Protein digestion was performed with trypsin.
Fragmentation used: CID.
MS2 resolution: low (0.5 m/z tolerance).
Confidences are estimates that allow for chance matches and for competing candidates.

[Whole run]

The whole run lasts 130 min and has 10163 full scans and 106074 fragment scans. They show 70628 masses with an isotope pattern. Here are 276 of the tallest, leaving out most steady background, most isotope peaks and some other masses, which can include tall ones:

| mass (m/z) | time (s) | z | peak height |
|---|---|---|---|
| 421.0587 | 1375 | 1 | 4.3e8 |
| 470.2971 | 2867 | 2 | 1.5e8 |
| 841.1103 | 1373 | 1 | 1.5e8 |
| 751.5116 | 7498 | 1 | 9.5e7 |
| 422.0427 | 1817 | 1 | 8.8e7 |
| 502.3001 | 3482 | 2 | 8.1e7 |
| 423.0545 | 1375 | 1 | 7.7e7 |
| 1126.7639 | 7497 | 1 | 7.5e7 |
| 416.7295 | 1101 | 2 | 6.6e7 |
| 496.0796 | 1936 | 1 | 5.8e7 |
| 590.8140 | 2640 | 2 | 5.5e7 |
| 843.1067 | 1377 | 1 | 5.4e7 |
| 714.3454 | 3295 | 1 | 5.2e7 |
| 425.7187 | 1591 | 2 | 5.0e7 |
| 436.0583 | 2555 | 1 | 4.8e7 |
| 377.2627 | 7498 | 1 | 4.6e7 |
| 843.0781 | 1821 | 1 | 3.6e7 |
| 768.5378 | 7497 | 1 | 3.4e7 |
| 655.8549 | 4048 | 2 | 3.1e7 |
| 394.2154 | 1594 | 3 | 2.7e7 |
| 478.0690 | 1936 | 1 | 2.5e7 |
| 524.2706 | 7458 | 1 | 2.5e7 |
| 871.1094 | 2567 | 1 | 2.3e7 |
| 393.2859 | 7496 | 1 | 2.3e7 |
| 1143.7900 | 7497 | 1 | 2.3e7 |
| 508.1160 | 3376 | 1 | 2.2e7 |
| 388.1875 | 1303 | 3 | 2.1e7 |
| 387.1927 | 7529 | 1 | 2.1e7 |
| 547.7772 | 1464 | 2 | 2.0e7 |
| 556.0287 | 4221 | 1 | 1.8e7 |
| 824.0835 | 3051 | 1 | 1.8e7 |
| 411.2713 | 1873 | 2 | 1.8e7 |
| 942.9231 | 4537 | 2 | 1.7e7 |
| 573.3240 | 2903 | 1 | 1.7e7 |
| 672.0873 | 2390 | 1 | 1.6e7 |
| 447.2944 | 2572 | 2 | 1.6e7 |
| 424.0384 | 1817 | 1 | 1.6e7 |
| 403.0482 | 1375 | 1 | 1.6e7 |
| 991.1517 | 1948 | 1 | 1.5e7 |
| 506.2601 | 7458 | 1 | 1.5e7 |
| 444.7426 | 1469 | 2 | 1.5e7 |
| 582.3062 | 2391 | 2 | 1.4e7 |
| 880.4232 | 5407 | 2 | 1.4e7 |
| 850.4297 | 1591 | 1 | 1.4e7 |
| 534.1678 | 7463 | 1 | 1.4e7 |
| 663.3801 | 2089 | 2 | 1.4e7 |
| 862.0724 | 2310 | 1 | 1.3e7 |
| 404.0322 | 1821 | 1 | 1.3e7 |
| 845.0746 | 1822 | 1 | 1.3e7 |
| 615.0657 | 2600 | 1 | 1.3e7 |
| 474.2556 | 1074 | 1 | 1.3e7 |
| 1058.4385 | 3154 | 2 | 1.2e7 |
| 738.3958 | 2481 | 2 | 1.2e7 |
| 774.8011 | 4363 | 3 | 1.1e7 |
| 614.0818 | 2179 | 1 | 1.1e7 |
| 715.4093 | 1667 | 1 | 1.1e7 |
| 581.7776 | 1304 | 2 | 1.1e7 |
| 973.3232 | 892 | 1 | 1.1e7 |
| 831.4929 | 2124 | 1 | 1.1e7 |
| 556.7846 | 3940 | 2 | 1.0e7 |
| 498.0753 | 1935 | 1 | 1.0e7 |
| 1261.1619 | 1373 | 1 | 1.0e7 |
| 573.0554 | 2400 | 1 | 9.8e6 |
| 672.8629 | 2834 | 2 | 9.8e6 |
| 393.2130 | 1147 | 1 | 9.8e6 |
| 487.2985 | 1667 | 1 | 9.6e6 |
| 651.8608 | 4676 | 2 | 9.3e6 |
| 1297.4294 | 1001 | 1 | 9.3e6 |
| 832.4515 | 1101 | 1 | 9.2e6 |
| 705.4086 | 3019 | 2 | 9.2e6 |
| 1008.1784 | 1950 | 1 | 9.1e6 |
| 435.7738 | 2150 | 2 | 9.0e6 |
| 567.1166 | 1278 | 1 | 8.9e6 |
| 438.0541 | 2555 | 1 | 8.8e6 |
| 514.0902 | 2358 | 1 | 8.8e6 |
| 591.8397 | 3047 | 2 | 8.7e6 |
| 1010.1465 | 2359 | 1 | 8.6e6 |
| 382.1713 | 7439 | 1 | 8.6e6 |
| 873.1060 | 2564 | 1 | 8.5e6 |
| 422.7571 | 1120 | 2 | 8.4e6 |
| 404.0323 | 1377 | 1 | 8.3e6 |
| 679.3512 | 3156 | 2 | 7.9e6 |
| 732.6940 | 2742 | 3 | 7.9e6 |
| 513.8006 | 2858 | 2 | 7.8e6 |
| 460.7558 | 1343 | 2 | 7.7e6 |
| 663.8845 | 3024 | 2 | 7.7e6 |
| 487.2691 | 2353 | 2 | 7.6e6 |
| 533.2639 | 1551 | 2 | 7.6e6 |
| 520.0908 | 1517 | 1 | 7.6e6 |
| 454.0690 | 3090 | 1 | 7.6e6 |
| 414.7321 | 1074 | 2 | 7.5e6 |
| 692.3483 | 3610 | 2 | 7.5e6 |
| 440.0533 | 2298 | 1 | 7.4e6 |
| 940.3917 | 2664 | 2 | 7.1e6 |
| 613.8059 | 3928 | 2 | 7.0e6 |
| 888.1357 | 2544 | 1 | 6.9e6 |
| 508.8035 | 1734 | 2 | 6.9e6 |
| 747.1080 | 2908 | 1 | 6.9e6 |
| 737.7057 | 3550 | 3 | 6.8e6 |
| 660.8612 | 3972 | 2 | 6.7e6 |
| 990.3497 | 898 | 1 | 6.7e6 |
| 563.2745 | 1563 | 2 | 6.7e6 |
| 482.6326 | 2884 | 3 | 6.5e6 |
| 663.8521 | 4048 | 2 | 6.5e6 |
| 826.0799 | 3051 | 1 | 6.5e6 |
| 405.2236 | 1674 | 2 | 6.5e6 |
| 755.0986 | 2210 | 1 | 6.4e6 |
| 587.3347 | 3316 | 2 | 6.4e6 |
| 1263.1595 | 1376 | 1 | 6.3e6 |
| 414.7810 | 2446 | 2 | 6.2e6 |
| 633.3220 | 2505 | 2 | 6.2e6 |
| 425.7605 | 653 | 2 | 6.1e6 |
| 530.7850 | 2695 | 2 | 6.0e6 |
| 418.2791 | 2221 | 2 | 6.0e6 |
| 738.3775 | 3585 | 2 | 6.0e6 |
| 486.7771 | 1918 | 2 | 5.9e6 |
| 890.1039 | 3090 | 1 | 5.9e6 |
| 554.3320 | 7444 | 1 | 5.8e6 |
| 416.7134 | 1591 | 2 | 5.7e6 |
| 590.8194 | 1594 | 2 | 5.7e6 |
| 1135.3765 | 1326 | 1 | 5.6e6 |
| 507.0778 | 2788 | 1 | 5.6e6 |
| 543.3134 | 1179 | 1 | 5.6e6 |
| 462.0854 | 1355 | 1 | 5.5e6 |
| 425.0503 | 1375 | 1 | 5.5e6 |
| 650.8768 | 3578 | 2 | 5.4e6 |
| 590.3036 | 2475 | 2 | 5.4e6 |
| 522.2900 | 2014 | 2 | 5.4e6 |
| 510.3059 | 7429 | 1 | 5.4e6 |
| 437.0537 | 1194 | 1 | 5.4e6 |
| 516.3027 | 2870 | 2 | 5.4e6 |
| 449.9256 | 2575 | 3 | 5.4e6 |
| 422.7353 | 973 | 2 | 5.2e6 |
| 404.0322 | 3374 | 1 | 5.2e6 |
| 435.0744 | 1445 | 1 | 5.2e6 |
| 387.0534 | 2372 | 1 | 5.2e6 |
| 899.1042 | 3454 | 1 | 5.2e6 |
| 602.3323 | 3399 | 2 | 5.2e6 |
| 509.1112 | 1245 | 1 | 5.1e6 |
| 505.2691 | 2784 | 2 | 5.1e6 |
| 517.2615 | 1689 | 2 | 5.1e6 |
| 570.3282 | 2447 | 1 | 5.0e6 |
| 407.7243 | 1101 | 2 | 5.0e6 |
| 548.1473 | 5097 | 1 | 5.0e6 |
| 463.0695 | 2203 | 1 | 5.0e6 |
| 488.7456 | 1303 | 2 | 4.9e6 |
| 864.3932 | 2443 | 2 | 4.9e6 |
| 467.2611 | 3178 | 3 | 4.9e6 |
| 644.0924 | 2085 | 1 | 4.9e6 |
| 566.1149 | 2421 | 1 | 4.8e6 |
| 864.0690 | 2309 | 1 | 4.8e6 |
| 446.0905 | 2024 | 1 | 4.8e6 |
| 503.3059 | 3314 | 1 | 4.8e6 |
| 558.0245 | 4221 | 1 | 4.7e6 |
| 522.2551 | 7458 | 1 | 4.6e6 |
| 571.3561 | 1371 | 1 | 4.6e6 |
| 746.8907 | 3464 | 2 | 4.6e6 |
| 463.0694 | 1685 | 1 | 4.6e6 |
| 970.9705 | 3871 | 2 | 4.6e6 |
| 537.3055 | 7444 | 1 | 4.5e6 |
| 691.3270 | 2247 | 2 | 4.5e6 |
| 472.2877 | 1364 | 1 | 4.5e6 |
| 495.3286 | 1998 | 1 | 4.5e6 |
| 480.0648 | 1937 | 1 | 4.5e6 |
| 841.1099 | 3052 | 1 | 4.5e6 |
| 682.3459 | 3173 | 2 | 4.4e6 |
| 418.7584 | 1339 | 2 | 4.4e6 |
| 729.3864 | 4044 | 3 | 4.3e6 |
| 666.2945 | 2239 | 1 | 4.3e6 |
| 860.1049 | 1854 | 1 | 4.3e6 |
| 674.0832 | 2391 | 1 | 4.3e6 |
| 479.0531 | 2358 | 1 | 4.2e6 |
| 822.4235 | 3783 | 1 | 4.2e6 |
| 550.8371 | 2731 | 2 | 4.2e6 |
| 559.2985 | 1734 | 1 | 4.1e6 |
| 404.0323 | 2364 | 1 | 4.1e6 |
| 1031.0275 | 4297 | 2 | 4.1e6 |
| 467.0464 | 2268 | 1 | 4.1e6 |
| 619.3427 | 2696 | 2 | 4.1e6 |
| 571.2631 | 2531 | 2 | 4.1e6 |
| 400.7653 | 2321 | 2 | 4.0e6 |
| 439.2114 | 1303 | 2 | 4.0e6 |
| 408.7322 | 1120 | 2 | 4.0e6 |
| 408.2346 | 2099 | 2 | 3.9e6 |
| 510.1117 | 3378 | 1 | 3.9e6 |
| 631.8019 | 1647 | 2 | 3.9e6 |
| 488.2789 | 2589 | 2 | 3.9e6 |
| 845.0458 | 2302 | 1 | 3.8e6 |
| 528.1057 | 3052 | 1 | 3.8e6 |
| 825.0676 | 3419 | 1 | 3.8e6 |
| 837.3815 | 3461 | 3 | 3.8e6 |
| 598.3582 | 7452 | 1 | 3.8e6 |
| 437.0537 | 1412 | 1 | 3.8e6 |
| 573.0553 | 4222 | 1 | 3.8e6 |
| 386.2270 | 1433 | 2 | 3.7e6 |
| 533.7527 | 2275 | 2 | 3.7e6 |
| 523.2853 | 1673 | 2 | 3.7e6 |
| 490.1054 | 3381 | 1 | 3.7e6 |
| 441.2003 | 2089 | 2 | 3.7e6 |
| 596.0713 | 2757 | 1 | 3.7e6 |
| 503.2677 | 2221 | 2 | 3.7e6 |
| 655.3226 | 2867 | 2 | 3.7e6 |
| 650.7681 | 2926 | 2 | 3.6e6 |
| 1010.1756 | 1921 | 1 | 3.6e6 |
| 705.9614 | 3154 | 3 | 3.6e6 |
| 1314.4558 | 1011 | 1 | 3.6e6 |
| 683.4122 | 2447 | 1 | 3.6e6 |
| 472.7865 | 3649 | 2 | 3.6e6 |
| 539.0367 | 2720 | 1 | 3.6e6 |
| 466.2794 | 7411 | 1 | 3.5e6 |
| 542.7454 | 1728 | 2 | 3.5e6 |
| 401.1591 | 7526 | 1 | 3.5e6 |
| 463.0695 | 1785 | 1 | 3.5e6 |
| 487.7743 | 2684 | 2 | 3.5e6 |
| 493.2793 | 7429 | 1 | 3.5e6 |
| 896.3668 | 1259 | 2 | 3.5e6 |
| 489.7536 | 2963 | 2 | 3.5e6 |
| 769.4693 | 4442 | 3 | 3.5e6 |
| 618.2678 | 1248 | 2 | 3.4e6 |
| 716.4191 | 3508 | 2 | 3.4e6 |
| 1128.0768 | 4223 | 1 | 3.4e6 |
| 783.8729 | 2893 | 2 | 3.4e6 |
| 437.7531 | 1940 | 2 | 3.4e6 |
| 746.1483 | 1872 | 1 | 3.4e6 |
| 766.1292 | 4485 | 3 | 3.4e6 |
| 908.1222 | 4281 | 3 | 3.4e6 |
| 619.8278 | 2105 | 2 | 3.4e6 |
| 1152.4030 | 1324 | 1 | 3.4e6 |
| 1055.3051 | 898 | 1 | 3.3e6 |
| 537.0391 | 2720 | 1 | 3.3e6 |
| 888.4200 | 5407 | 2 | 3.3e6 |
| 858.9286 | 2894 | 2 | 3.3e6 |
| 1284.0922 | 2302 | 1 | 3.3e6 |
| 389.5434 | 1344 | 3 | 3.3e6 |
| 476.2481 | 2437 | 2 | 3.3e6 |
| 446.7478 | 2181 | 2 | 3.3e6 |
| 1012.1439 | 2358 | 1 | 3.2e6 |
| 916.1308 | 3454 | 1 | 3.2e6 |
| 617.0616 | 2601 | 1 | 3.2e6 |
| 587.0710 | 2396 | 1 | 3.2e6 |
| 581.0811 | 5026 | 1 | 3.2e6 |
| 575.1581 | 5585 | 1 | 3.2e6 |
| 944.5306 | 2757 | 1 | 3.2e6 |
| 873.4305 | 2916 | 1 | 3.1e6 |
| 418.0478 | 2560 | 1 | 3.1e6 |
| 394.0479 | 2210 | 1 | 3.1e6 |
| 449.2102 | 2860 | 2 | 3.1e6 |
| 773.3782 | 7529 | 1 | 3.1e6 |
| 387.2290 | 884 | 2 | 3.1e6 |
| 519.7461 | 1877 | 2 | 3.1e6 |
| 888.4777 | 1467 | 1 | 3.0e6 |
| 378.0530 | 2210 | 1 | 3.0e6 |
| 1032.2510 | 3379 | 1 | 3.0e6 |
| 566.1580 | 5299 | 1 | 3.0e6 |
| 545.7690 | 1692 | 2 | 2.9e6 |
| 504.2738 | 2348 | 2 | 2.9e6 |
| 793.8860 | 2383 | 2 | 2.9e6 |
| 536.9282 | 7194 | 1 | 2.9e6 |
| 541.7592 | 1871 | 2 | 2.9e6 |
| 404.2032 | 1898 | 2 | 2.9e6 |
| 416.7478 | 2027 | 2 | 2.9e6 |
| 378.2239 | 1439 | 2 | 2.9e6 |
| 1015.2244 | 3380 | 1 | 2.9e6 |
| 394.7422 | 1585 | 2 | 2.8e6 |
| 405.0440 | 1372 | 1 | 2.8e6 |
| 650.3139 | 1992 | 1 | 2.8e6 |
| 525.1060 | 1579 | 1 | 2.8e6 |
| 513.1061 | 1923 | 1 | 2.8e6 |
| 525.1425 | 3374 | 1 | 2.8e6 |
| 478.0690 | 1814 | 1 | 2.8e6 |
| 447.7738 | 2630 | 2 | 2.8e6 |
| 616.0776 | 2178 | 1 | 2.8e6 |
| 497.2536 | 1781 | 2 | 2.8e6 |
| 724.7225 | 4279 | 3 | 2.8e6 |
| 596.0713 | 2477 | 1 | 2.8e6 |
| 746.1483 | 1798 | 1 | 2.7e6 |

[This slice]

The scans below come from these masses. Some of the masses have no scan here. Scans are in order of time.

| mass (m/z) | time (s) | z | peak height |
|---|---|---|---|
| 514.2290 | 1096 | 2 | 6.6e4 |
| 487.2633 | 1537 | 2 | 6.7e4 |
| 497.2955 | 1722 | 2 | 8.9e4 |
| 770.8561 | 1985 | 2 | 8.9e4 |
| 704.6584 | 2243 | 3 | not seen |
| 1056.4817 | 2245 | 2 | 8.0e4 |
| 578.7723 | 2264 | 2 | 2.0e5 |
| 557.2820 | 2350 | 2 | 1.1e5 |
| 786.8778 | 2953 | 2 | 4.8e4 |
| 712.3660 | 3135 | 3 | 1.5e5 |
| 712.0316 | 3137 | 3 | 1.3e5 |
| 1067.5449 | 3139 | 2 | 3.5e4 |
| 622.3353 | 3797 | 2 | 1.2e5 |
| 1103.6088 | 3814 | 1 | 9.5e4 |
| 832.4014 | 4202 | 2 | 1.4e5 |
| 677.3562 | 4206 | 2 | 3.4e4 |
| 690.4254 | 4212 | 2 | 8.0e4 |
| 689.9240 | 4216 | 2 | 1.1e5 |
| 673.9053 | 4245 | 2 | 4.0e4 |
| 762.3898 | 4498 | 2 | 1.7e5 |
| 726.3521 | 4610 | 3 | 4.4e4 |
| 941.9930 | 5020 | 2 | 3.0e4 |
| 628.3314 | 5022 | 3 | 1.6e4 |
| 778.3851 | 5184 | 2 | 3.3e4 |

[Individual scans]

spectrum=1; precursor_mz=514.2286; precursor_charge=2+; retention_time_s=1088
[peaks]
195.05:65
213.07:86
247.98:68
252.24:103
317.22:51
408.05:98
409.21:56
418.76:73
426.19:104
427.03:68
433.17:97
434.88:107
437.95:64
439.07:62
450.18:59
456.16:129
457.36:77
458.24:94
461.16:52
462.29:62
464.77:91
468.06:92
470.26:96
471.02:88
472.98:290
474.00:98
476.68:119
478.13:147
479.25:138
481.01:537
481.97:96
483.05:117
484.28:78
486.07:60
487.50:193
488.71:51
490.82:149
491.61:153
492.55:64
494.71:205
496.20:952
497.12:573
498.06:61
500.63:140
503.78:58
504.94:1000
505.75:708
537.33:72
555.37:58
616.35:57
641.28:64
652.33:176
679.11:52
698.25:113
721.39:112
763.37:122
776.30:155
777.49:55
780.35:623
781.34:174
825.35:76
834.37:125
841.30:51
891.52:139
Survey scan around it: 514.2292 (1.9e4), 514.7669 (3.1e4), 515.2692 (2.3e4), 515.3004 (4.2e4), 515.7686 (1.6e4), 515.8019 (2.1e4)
Peak labels:
ion	m/z
y3 +AVK	317.22
y5 +GY	537.33
y6 +D	652.33
y7 +Q	780.35
b2 +SC(+57.02)	247.98
y7-17	763.37
parent-18^2	504.94
y7 isotope	781.34
Possible peptides:
  SC(+57.02)QDGYAVK - medium

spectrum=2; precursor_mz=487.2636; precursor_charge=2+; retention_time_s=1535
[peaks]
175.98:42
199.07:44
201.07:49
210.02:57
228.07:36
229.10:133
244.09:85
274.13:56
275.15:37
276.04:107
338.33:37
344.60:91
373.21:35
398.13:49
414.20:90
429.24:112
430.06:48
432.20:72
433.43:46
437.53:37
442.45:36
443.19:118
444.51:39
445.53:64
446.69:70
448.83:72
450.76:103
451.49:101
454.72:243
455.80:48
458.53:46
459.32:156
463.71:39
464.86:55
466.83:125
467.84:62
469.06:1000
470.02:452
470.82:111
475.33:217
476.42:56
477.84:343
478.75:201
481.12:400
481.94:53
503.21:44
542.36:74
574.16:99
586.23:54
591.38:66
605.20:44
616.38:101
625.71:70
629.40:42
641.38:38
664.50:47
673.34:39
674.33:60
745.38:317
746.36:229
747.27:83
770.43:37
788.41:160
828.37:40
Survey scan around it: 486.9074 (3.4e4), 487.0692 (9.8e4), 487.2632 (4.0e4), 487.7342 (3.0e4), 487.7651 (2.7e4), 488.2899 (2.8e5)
Peak labels:
ion	m/z
y4	432.20
y6 +AI	616.38
y7 +E	745.38
b2 +VE	229.10
b4 +EA	429.24
b5 +I	542.36
b6 +V	641.38
b7 +E	770.43
y4-18	414.20
a2	201.07
parent-18^2	477.84
Possible peptides:
  VEEAIVEGK - fairly high

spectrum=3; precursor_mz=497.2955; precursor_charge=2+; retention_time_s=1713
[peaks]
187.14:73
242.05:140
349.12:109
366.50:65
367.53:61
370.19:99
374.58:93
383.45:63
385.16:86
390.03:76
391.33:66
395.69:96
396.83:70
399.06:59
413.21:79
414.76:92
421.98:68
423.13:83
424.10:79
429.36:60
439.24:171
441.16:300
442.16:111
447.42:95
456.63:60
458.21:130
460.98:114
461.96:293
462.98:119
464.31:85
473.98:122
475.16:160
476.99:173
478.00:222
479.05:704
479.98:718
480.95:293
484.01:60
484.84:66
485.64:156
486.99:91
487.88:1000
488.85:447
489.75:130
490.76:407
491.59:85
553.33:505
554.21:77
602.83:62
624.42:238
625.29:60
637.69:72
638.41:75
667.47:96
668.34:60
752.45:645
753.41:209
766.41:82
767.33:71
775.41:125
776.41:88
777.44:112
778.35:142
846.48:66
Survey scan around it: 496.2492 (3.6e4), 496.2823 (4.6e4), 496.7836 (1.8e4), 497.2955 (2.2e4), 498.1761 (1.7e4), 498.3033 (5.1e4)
Peak labels:
ion	m/z
y3 +PLR	385.16
y5 +PA	553.33
y6 +A	624.42
y7 +Q	752.45
b2 +LQ	242.05
b3 +Q	370.19
b4 +A	441.16
y4-17	439.24
b4-18	423.13
a4	413.21
parent-18^2	487.88
b4 isotope	442.16
y5 isotope	554.21
y6 isotope	625.29
y7 isotope	753.41
Possible peptides:
  LQQAPAPLR - high

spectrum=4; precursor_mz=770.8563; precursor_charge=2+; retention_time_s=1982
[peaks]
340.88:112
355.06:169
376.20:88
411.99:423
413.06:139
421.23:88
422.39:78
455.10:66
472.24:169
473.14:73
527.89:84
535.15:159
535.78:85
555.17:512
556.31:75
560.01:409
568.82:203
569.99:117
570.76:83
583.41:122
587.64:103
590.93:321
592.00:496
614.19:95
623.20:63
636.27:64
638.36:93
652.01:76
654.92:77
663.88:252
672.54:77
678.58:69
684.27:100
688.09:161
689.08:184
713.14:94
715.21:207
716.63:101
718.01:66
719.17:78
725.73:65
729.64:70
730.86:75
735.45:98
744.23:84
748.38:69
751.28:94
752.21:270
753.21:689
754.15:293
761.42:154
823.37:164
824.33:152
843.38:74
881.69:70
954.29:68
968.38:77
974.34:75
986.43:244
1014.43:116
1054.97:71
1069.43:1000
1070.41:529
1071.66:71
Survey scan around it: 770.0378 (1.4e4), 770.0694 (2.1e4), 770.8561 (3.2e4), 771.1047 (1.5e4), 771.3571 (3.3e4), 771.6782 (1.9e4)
Peak labels:
ion	m/z
y5	555.17
y6 +C(+57.02)	715.21
y7 +Q	843.38
y9 +PE	1069.43
y9^2	535.15
y11^2 +SA	614.19
y12^2 +V	663.88
b5	472.24
b9	986.43
y8-18	954.29
b9-18	968.38
b5 isotope	473.14
y5 isotope	556.31
y9 isotope	1070.41
Possible peptides:
  VDVSAPEQC(+57.02)PPEGR - high

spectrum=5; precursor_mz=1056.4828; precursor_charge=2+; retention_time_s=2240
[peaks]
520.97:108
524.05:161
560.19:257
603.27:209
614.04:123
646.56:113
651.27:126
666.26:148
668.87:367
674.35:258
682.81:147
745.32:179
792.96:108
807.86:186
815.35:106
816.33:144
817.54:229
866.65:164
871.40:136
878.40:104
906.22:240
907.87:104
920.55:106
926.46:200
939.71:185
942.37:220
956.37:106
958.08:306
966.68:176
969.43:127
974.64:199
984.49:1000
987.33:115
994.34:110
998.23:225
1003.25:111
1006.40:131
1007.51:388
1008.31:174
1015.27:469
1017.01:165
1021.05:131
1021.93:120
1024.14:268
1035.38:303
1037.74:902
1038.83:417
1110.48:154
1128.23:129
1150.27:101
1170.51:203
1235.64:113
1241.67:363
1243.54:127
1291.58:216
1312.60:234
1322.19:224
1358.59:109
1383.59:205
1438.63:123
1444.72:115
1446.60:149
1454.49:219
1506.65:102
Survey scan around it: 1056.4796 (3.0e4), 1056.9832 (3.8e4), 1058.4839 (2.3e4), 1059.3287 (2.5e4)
Peak labels:
ion	m/z
y6	603.27
y7 +A	674.35
y8 +A	745.32
y9 +A	816.33
y11 +PA	984.49
y13 +DA	1170.51
y14 +A	1241.67
y15 +A	1312.60
y16 +A	1383.59
b10	871.40
b11 +A	942.37
b17	1438.63
b13-18	1110.48
Possible peptides:
  VEDGEGAAAAADAPAAAAGGEGQR - fairly high

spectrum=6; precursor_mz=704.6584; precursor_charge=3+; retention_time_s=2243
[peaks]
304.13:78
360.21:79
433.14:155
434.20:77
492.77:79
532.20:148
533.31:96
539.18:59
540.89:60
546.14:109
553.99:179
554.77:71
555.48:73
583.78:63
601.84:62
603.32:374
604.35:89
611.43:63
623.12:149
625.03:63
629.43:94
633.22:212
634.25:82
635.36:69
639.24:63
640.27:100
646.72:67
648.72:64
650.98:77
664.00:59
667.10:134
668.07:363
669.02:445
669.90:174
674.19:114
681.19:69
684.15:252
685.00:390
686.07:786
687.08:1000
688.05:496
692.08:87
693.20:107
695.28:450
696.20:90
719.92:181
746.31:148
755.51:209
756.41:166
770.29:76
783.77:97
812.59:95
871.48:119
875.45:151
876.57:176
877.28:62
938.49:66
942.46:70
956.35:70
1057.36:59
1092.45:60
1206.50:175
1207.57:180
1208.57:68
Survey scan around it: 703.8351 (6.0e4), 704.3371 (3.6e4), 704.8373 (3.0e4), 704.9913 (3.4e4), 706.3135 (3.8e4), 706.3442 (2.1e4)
Same neutral mass as scan 5, in a different charge state and at about the same time. The peaks in common include scan 5's b10, y6 and y7.
Peak labels:
ion	m/z
y3 +GQR	360.21
y5 +GE	546.14
y6 +G	603.32
y7 +A	674.19
y11^2	492.77
b10	871.48
b12 +AD	1057.36
b17^2	719.92
b18^2 +A	755.51
b19^2 +G	783.77
b20^2 +G	812.59
b14-18	1207.57
b18-18^2	746.31
b16^2 or y16-17^2	684.15
y6 isotope	604.35
b14-18 isotope	1208.57
Possible peptides:
  VEDGEGAAAAADAPAAAAGGEGQR - fairly high

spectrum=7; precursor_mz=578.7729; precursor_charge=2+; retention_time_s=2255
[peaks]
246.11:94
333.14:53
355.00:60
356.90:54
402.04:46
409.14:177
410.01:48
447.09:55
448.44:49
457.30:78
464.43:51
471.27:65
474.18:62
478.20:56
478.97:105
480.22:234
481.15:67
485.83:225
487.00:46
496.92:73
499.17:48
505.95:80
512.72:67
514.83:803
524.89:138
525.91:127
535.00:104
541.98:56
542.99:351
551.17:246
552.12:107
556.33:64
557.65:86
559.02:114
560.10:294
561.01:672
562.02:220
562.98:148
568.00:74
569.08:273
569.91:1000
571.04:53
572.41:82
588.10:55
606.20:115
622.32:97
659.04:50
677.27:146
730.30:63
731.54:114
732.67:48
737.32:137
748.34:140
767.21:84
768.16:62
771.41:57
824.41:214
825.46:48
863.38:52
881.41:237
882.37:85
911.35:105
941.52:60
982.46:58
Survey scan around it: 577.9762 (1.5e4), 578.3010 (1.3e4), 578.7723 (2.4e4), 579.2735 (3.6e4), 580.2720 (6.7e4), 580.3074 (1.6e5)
Peak labels:
ion	m/z
y2 +AR	246.11
y3 +Y	409.14
y4 +A	480.22
y5 +A	551.17
y6 +A	622.32
y7 +D	737.32
y8 +S	824.41
y9 +G	881.41
y10^2 +F	514.83
b4	333.14
b7 +SDA	606.20
b8 +A	677.27
b9 +A	748.34
b10 +Y	911.35
b11 +A	982.46
y9-18	863.38
b9-18	730.30
parent-18^2	569.91
y3 isotope	410.01
y4 isotope	481.15
y5 isotope	552.12
y8 isotope	825.46
y9 isotope	882.37
Possible peptides:
  GAFGSDAAAYAR - high

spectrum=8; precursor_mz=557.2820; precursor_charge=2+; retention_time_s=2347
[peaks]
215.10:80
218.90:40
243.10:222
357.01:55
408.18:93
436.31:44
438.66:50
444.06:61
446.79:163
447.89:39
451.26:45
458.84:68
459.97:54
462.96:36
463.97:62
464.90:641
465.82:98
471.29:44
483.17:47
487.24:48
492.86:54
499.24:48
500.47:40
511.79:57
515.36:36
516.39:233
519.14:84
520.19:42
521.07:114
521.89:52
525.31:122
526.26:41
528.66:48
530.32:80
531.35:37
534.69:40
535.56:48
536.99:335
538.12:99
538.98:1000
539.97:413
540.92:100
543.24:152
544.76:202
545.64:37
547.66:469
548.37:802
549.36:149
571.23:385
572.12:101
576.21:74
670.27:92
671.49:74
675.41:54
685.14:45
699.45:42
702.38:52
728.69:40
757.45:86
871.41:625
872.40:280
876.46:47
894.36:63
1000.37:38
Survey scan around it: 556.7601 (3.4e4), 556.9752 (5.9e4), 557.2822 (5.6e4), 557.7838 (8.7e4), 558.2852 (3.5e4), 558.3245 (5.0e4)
Peak labels:
ion	m/z
y3 +NFK	408.18
y4 +Y	571.23
y5 +V	670.27
y6 +S	757.45
y7 +N	871.41
y7^2	436.31
y8 +E	1000.37
b2 +IE	243.10
b3 +N	357.01
b4 +S	444.06
b5 +V	543.24
b5-18	525.31
a2	215.10
parent-18^2	548.37
y4 isotope	572.12
y7 isotope	872.40
Possible peptides:
  IENSVYNFK - high

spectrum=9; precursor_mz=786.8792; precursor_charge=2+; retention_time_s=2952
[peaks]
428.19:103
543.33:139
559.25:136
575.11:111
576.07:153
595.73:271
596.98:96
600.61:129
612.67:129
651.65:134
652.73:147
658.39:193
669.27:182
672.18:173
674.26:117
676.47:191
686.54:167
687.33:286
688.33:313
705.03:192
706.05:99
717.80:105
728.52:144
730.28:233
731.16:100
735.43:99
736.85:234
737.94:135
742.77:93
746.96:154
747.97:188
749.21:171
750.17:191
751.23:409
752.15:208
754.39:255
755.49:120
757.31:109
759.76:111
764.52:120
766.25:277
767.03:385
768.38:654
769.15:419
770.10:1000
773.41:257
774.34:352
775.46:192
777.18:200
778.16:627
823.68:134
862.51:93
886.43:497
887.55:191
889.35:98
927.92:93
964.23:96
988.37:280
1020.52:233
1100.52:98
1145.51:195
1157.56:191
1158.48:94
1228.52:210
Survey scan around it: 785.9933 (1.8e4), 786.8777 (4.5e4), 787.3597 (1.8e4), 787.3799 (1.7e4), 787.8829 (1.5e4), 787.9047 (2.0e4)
Peak labels:
ion	m/z
y4	428.19
y5 +D	543.33
y7 +DD	773.41
y8 +L	886.43
y10 +DV	1100.52
y11 +G	1157.56
y12 +A	1228.52
b8	687.33
b12	1145.51
b8-18	669.27
y6 or y13^2	658.39
parent-18^2	778.16
y8 isotope	887.55
y11 isotope	1158.48
Possible peptides:
  ISGSAGDVLDDDPVGR - high

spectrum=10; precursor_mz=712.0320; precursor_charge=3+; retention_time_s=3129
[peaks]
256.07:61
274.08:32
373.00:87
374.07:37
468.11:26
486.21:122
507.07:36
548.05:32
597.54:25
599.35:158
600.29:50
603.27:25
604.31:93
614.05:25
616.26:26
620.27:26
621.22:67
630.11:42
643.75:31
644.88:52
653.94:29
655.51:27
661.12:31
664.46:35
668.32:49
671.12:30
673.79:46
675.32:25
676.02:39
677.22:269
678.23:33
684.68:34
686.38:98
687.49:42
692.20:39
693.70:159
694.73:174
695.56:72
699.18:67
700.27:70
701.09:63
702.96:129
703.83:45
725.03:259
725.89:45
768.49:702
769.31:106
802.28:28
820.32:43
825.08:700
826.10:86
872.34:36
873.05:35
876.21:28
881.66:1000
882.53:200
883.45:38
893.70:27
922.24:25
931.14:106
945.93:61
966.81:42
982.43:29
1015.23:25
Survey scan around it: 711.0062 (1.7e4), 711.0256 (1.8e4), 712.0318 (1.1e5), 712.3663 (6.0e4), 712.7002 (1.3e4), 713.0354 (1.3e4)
Peak labels:
ion	m/z
y12^2	725.03
y13^2 +S	768.49
y14^2 +L	825.08
y15^2 +L	881.66
y16^2 +V	931.14
b3 +DSA	274.08
b4 +V	373.00
b5 +L	486.21
b6 +L	599.35
b7 +S	686.38
b6 isotope	600.29
b7 isotope	687.49
Possible peptides:
  DSAVLLSPYHVQEQGTYVK - low
  DSAVILSPYHVQEQGTYVK - low
Leucine and isoleucine cannot be told apart here.

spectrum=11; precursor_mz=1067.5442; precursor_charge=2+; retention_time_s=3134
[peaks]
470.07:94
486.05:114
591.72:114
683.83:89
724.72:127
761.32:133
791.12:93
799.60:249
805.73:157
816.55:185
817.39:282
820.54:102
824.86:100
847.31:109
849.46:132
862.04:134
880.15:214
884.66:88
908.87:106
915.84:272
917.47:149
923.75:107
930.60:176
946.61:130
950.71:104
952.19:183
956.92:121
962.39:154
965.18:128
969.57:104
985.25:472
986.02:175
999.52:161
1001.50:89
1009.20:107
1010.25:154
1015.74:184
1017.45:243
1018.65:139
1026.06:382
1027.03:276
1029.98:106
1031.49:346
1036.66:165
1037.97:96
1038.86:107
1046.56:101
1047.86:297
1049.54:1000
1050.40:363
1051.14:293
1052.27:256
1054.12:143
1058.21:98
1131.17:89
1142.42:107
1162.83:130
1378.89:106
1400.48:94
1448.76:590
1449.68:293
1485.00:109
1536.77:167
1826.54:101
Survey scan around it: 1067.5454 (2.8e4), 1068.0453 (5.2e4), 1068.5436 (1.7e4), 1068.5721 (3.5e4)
Peak labels:
ion	m/z
y8	952.19
y9 +V	1051.14
y12 +PYH	1448.76
y12^2	724.72
y14^2 +LS	824.86
b5	486.05
b11^2	591.72
b18-18^2	985.25
parent-18^2	1058.21
y12 isotope	1449.68
Possible peptides:
  DSAVLLSPYHVQEQGTYVK - low
  DSAVILSPYHVQEQGTYVK - low
Leucine and isoleucine cannot be told apart here.

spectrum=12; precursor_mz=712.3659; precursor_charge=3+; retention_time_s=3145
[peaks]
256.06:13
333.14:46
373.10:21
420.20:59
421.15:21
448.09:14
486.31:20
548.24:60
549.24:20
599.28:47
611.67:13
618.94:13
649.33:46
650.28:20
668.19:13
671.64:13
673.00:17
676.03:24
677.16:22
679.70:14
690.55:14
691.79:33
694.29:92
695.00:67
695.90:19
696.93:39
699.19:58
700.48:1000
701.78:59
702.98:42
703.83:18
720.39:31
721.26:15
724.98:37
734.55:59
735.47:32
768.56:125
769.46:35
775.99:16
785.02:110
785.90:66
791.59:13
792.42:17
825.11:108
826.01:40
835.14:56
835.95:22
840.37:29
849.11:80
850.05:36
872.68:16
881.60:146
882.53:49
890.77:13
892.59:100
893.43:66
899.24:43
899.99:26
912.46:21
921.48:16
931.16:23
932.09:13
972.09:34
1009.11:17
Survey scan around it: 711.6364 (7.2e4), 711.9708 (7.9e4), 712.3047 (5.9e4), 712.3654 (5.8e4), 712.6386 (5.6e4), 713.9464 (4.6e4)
Peak labels:
ion	m/z
y12^2	724.98
y13^2 +S	768.56
y14^2 +L	825.11
y15^2 +L	881.60
y16^2 +V	931.16
b4	373.10
b5 +L	486.31
b6 +L	599.28
b13^2	720.39
Possible peptides:
  DSAVLLSPYHVQEQGTYVK via the M+1 peak - low
  DSAVILSPYHVQEQGTYVK via the M+1 peak - low
Leucine and isoleucine cannot be told apart here.

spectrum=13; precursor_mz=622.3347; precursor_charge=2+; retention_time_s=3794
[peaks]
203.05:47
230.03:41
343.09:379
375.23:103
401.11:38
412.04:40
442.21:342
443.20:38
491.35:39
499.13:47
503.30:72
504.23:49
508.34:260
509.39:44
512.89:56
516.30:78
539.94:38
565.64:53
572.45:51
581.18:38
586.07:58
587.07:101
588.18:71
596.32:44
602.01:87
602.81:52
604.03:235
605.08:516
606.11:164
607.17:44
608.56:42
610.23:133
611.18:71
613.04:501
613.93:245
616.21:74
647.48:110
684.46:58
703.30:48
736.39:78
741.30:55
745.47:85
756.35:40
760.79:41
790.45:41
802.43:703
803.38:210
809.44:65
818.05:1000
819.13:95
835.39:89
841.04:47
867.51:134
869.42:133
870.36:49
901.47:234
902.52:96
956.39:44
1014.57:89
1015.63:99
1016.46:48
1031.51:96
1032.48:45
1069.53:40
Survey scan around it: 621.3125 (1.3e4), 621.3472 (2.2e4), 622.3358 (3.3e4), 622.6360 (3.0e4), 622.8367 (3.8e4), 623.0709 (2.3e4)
Peak labels:
ion	m/z
y3 +SLR	375.23
y4 +Q	503.30
y6 +EL	745.47
y7 +G	802.43
y8 +V	901.47
y9 +L	1014.57
b2 +ND	230.03
b3 +L	343.09
b4 +V	442.21
b7 +GEL	741.30
b8 +Q	869.42
b9 +S	956.39
b10 +L	1069.53
b6-18	610.23
parent-18^2	613.04
b4 isotope	443.20
y7 isotope	803.38
b8 isotope	870.36
y8 isotope	902.52
Possible peptides:
  NDLVGELQSLR - high

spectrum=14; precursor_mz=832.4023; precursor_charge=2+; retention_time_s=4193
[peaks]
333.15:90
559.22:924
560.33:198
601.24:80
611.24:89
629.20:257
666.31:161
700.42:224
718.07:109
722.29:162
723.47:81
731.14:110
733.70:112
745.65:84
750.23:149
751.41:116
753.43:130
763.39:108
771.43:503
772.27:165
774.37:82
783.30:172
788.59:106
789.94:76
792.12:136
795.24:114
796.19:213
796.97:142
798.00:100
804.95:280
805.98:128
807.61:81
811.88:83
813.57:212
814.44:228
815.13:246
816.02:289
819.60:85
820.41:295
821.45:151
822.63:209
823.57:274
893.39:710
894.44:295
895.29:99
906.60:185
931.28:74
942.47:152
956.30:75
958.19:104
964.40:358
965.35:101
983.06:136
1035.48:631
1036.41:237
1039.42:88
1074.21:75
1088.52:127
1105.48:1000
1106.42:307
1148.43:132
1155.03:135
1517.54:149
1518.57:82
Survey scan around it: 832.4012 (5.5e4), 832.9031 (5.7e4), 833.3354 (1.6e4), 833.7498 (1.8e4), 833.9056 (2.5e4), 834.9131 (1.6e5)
Peak labels:
ion	m/z
y2 +WK	333.15
y4 +PE	559.22
y5 +Y	722.29
y7 +GN	893.39
y8 +A	964.40
y9 +A	1035.48
y10 +I	1148.43
b6	629.20
b7 +A	700.42
b8 +A	771.43
b10 +GN	942.47
b11 +Y	1105.48
b14 +PEW	1517.54
b6-18	611.24
b8-18	753.43
b11-17	1088.52
a6	601.24
parent-18^2	823.57
y4 isotope	560.33
y5 isotope	723.47
b8 isotope	772.27
y7 isotope	894.44
y8 isotope	965.35
y9 isotope	1036.41
b11 isotope	1106.42
b14 isotope	1518.57
Possible peptides:
  DLTDAIAAGNYPEWK - high

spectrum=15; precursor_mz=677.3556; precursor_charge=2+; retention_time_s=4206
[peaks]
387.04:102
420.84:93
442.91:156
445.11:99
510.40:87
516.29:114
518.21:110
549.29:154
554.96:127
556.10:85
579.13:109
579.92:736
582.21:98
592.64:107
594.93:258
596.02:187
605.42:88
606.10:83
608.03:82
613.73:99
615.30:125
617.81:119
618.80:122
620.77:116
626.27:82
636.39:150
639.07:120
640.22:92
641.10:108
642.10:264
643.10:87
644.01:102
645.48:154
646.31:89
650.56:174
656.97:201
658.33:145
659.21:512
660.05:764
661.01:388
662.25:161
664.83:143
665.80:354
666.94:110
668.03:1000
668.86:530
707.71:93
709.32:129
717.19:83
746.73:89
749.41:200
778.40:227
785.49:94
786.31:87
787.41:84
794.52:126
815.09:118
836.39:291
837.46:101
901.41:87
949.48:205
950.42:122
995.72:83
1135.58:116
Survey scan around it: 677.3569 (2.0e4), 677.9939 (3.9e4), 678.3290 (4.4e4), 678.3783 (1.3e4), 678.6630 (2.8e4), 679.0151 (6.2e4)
Peak labels:
ion	m/z
y4	549.29
y6 +SL	749.41
y7 +S	836.39
y8 +I	949.48
y10 +SV	1135.58
b5	518.21
parent-18^2	668.03
y7 isotope	837.46
y8 isotope	950.42
Possible peptides:
  AFSVISSLDTWK - high

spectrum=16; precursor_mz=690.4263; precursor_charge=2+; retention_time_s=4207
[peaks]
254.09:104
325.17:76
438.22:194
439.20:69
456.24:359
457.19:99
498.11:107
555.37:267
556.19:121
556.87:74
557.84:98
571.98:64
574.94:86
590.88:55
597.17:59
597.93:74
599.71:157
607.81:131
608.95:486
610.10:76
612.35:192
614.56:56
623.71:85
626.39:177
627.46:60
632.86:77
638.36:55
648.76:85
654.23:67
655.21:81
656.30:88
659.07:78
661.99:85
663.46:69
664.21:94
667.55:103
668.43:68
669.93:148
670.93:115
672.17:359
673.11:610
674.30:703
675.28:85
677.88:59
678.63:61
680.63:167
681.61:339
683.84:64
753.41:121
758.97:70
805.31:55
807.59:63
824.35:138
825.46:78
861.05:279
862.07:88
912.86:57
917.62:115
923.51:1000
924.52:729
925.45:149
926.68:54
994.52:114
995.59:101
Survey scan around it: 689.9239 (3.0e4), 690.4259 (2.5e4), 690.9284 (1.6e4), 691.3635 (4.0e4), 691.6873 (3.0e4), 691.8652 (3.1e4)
Peak labels:
ion	m/z
y5	555.37
y6 +A	626.39
y9 +PSL	923.51
y10 +A	994.52
y12^2 +SL	597.93
b5	456.24
b8 +PSL	753.41
b9 +A	824.35
b3-18	254.09
b5-18	438.22
a7	612.35
b5 isotope	457.19
y5 isotope	556.19
y6 isotope	627.46
b9 isotope	825.46
y9 isotope	924.52
Possible peptides:
  ALSLAPSLAGPLLR via the M+1 peak - high

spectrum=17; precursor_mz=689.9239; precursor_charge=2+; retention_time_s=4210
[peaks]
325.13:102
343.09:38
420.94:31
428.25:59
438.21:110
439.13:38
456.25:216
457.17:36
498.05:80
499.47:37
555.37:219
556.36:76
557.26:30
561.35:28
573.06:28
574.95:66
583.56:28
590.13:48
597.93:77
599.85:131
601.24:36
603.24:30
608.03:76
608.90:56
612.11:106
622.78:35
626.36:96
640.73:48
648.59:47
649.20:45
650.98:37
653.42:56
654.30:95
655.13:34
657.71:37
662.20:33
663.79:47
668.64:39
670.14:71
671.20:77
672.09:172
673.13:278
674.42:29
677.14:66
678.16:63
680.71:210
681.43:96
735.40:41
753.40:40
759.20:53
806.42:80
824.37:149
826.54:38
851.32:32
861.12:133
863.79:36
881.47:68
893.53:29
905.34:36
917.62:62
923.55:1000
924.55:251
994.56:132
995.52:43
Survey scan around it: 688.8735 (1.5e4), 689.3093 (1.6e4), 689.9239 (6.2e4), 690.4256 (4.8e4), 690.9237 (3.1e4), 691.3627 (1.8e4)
Peak labels:
ion	m/z
y5	555.37
y6 +A	626.36
y8 +SL	826.54
y9 +P	923.55
y10 +A	994.56
y10^2	498.05
y13^2 +LSL	654.30
b5	456.25
b8 +PSL	753.40
b9 +A	824.37
b10 +G	881.47
b5-18	438.21
b8-18	735.40
b9-18	806.42
a5	428.25
parent-18^2	680.71
b5-18 isotope	439.13
b5 isotope	457.17
y5 isotope	556.36
y9 isotope	924.55
y10 isotope	995.52
Possible peptides:
  ALSLAPSLAGPLLR - high

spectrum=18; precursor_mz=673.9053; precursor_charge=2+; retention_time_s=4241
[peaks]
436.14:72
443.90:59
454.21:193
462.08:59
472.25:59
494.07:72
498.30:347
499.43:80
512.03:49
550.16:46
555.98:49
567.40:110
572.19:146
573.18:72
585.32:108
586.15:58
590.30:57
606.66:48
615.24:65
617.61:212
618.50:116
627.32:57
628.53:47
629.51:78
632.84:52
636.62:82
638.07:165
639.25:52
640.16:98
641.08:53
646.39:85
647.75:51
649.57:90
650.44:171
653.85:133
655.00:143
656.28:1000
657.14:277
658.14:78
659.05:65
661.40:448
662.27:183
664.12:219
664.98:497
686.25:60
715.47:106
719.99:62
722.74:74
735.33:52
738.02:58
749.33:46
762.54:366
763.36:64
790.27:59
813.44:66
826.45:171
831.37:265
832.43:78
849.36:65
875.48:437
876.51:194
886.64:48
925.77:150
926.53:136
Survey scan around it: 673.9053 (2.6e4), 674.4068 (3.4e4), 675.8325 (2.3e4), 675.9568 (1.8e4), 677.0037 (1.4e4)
Peak labels:
ion	m/z
y4	498.30
y5 +Y	661.40
y6 +T	762.54
y7 +L	875.48
b5	472.25
b6 +L	585.32
b8 +TY	849.36
b5-18	454.21
b6-18	567.40
b8-18	831.37
parent-18^2	664.98
y4 isotope	499.43
y5 isotope	662.27
y6 isotope	763.36
b8-18 isotope	832.43
y7 isotope	876.51
Possible peptides:
  SVATILTYPLIR - fairly high

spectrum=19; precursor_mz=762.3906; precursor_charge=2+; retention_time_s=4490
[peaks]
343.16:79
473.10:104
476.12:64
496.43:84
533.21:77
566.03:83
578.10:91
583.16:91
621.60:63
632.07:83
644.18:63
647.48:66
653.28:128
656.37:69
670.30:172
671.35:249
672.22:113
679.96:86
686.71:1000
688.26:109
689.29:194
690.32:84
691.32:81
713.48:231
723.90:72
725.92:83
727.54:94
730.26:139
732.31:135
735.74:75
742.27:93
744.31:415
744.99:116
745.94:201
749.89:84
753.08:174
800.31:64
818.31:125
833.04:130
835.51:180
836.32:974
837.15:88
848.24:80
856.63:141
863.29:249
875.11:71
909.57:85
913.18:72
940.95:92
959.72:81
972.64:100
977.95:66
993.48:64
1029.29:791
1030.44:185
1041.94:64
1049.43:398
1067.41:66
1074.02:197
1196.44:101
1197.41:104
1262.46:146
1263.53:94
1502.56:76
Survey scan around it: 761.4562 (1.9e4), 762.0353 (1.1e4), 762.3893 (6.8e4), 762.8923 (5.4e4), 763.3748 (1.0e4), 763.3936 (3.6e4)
Peak labels:
ion	m/z
y7	689.29
y8 +F	836.32
y10 +NV	1049.43
y11 +F	1196.44
b6	688.26
b7 +F	835.51
b6-18	670.30
b6-17	671.35
b12-18	1262.46
y8-18 or b7-17	818.31
y7 isotope	690.32
y8 isotope	837.15
Possible peptides:
  LTLFNVFGDDASPK - fairly high

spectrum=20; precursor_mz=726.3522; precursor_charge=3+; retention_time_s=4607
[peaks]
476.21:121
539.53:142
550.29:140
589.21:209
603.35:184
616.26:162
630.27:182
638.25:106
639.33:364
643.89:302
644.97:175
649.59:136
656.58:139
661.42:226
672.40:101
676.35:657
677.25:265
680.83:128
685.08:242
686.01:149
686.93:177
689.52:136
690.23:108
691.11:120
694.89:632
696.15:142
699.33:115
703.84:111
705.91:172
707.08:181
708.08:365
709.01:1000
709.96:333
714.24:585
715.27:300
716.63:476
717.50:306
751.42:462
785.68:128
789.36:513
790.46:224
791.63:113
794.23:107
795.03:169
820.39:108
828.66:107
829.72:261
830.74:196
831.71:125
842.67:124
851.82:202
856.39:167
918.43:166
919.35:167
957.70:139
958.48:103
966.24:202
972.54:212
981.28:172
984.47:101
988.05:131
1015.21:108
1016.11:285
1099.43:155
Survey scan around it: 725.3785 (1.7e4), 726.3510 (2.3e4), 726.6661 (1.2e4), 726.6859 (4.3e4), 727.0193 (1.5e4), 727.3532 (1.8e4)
Peak labels:
ion	m/z
y4	476.21
y5 +L	589.21
y6 +S	676.35
y7 +L	789.36
y8 +E	918.43
y11^2 +DQC(+57.02)	661.42
y16^2	981.28
b7	856.39
b9 +DQ	1099.43
b9^2	550.29
b10^2 +C(+57.02)	630.27
b11^2 +E	694.89
b12^2 +L	751.42
b13^2 +S	795.03
b17^2	1016.11
y6 isotope	677.25
y7 isotope	790.46
Possible peptides:
  TDIIHYLDQC(+57.02)ELSLDDVK - high

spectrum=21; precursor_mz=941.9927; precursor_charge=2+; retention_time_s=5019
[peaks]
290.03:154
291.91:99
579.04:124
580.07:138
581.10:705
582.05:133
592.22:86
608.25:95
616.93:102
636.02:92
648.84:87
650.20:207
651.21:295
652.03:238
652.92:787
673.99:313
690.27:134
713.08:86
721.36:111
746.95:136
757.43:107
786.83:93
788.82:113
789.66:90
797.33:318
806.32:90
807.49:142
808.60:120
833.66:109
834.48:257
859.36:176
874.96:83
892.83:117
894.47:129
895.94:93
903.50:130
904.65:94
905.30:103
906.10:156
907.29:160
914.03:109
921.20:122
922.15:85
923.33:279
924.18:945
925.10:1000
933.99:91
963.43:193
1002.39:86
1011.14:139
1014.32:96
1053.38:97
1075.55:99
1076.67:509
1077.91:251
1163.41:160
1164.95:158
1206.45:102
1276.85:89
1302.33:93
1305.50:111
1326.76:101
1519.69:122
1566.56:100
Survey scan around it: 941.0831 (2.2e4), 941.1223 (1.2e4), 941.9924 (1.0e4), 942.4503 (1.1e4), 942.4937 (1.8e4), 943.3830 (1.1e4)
Peak labels:
ion	m/z
y5	592.22
y6 +E	721.36
y7 +L	834.48
y8 +E	963.43
y9 +L	1076.67
y11 +TV	1276.85
y13 +QD	1519.69
b7	807.49
b6-18	690.27
b8-17	903.50
b8-17 isotope	904.65
Possible peptides:
  YSLQDTVLELEFQGIK - fairly high

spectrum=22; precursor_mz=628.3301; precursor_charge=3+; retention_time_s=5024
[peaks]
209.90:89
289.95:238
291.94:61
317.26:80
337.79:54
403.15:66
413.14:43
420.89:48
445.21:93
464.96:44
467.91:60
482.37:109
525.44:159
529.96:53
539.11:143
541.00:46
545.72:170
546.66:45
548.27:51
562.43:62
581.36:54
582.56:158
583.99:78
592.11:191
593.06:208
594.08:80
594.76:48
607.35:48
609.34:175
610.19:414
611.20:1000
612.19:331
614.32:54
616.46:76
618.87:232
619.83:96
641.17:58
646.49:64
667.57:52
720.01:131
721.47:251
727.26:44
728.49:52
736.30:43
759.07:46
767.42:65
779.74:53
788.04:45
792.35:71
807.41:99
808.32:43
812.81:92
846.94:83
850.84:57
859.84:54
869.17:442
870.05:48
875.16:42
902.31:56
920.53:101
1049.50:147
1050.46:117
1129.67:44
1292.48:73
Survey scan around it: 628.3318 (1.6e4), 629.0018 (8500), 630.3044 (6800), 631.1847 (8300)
Same neutral mass as scan 21, in a different charge state and at about the same time. The peaks in common include that scan's b7, y5 and y6.
Peak labels:
ion	m/z
y3 +GIK	317.26
y4 +Q	445.21
y5 +F	592.11
y6 +E	721.47
y8^2 +EL	482.37
y9^2 +L	539.11
b5	607.35
b7 +TV	807.41
b8 +L	920.53
b9 +E	1049.50
b9^2	525.44
b11^2 +LE	646.49
b12^2 +F	720.01
b14^2 +QG	812.81
b15^2 +I	869.17
b7 isotope	808.32
b9 isotope	1050.46
Possible peptides:
  YSLQDTVLELEFQGIK - fairly high

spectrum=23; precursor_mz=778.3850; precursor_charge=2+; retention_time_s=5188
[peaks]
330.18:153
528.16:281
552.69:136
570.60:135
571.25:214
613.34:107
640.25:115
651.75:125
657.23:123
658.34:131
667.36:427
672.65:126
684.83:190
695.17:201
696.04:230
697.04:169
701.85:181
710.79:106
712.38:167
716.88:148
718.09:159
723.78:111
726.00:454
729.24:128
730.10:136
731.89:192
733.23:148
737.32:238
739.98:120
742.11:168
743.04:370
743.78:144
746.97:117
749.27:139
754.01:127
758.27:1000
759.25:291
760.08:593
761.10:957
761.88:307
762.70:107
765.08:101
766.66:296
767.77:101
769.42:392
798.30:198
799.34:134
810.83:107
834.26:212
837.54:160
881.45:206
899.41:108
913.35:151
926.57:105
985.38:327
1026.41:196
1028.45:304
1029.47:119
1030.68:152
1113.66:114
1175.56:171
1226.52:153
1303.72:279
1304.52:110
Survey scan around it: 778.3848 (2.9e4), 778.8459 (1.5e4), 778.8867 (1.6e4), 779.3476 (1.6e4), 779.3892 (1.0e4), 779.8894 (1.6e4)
Peak labels:
ion	m/z
y4	528.16
y5 +E	657.23
y6 +T	758.27
y8 +NL	985.38
y10 +LQ	1226.52
b3 +SEI	330.18
b5 +LQ	571.25
b7 +NL	798.30
b8 +T	899.41
b9 +E	1028.45
b10 +F	1175.56
b11 +Q	1303.72
b6-18	667.36
b8-18	881.45
parent-18^2	769.42
y6 isotope	759.25
b9 isotope	1029.47
Possible peptides:
  SEILQNLTEFQFS - high

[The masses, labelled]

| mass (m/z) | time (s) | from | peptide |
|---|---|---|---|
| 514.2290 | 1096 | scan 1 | SC(+57.02)QDGYAVK (uncertain) |
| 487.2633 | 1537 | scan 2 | VEEAIVEGK |
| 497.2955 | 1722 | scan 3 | LQQAPAPLR |
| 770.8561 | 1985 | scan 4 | VDVSAPEQC(+57.02)PPEGR |
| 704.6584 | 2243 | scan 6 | VEDGEGAAAAADAPAAAAGGEGQR |
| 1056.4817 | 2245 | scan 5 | VEDGEGAAAAADAPAAAAGGEGQR |
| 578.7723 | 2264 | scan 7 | GAFGSDAAAYAR |
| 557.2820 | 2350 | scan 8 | IENSVYNFK |
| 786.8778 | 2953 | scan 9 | ISGSAGDVLDDDPVGR |
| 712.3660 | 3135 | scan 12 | DSAVLLSPYHVQEQGTYVK via the M+1 peak (I or L uncertain) |
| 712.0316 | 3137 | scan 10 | DSAVLLSPYHVQEQGTYVK (I or L uncertain) |
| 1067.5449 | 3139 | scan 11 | DSAVLLSPYHVQEQGTYVK (I or L uncertain) |
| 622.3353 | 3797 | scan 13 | NDLVGELQSLR |
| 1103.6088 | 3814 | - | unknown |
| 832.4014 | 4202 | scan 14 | DLTDAIAAGNYPEWK |
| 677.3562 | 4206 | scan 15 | AFSVISSLDTWK |
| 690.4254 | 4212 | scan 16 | ALSLAPSLAGPLLR via the M+1 peak |
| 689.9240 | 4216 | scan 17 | ALSLAPSLAGPLLR |
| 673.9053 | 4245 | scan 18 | SVATILTYPLIR |
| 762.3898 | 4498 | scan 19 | LTLFNVFGDDASPK |
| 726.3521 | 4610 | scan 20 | TDIIHYLDQC(+57.02)ELSLDDVK |
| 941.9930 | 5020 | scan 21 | YSLQDTVLELEFQGIK |
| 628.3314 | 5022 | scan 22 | YSLQDTVLELEFQGIK |
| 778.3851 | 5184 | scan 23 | SEILQNLTEFQFS |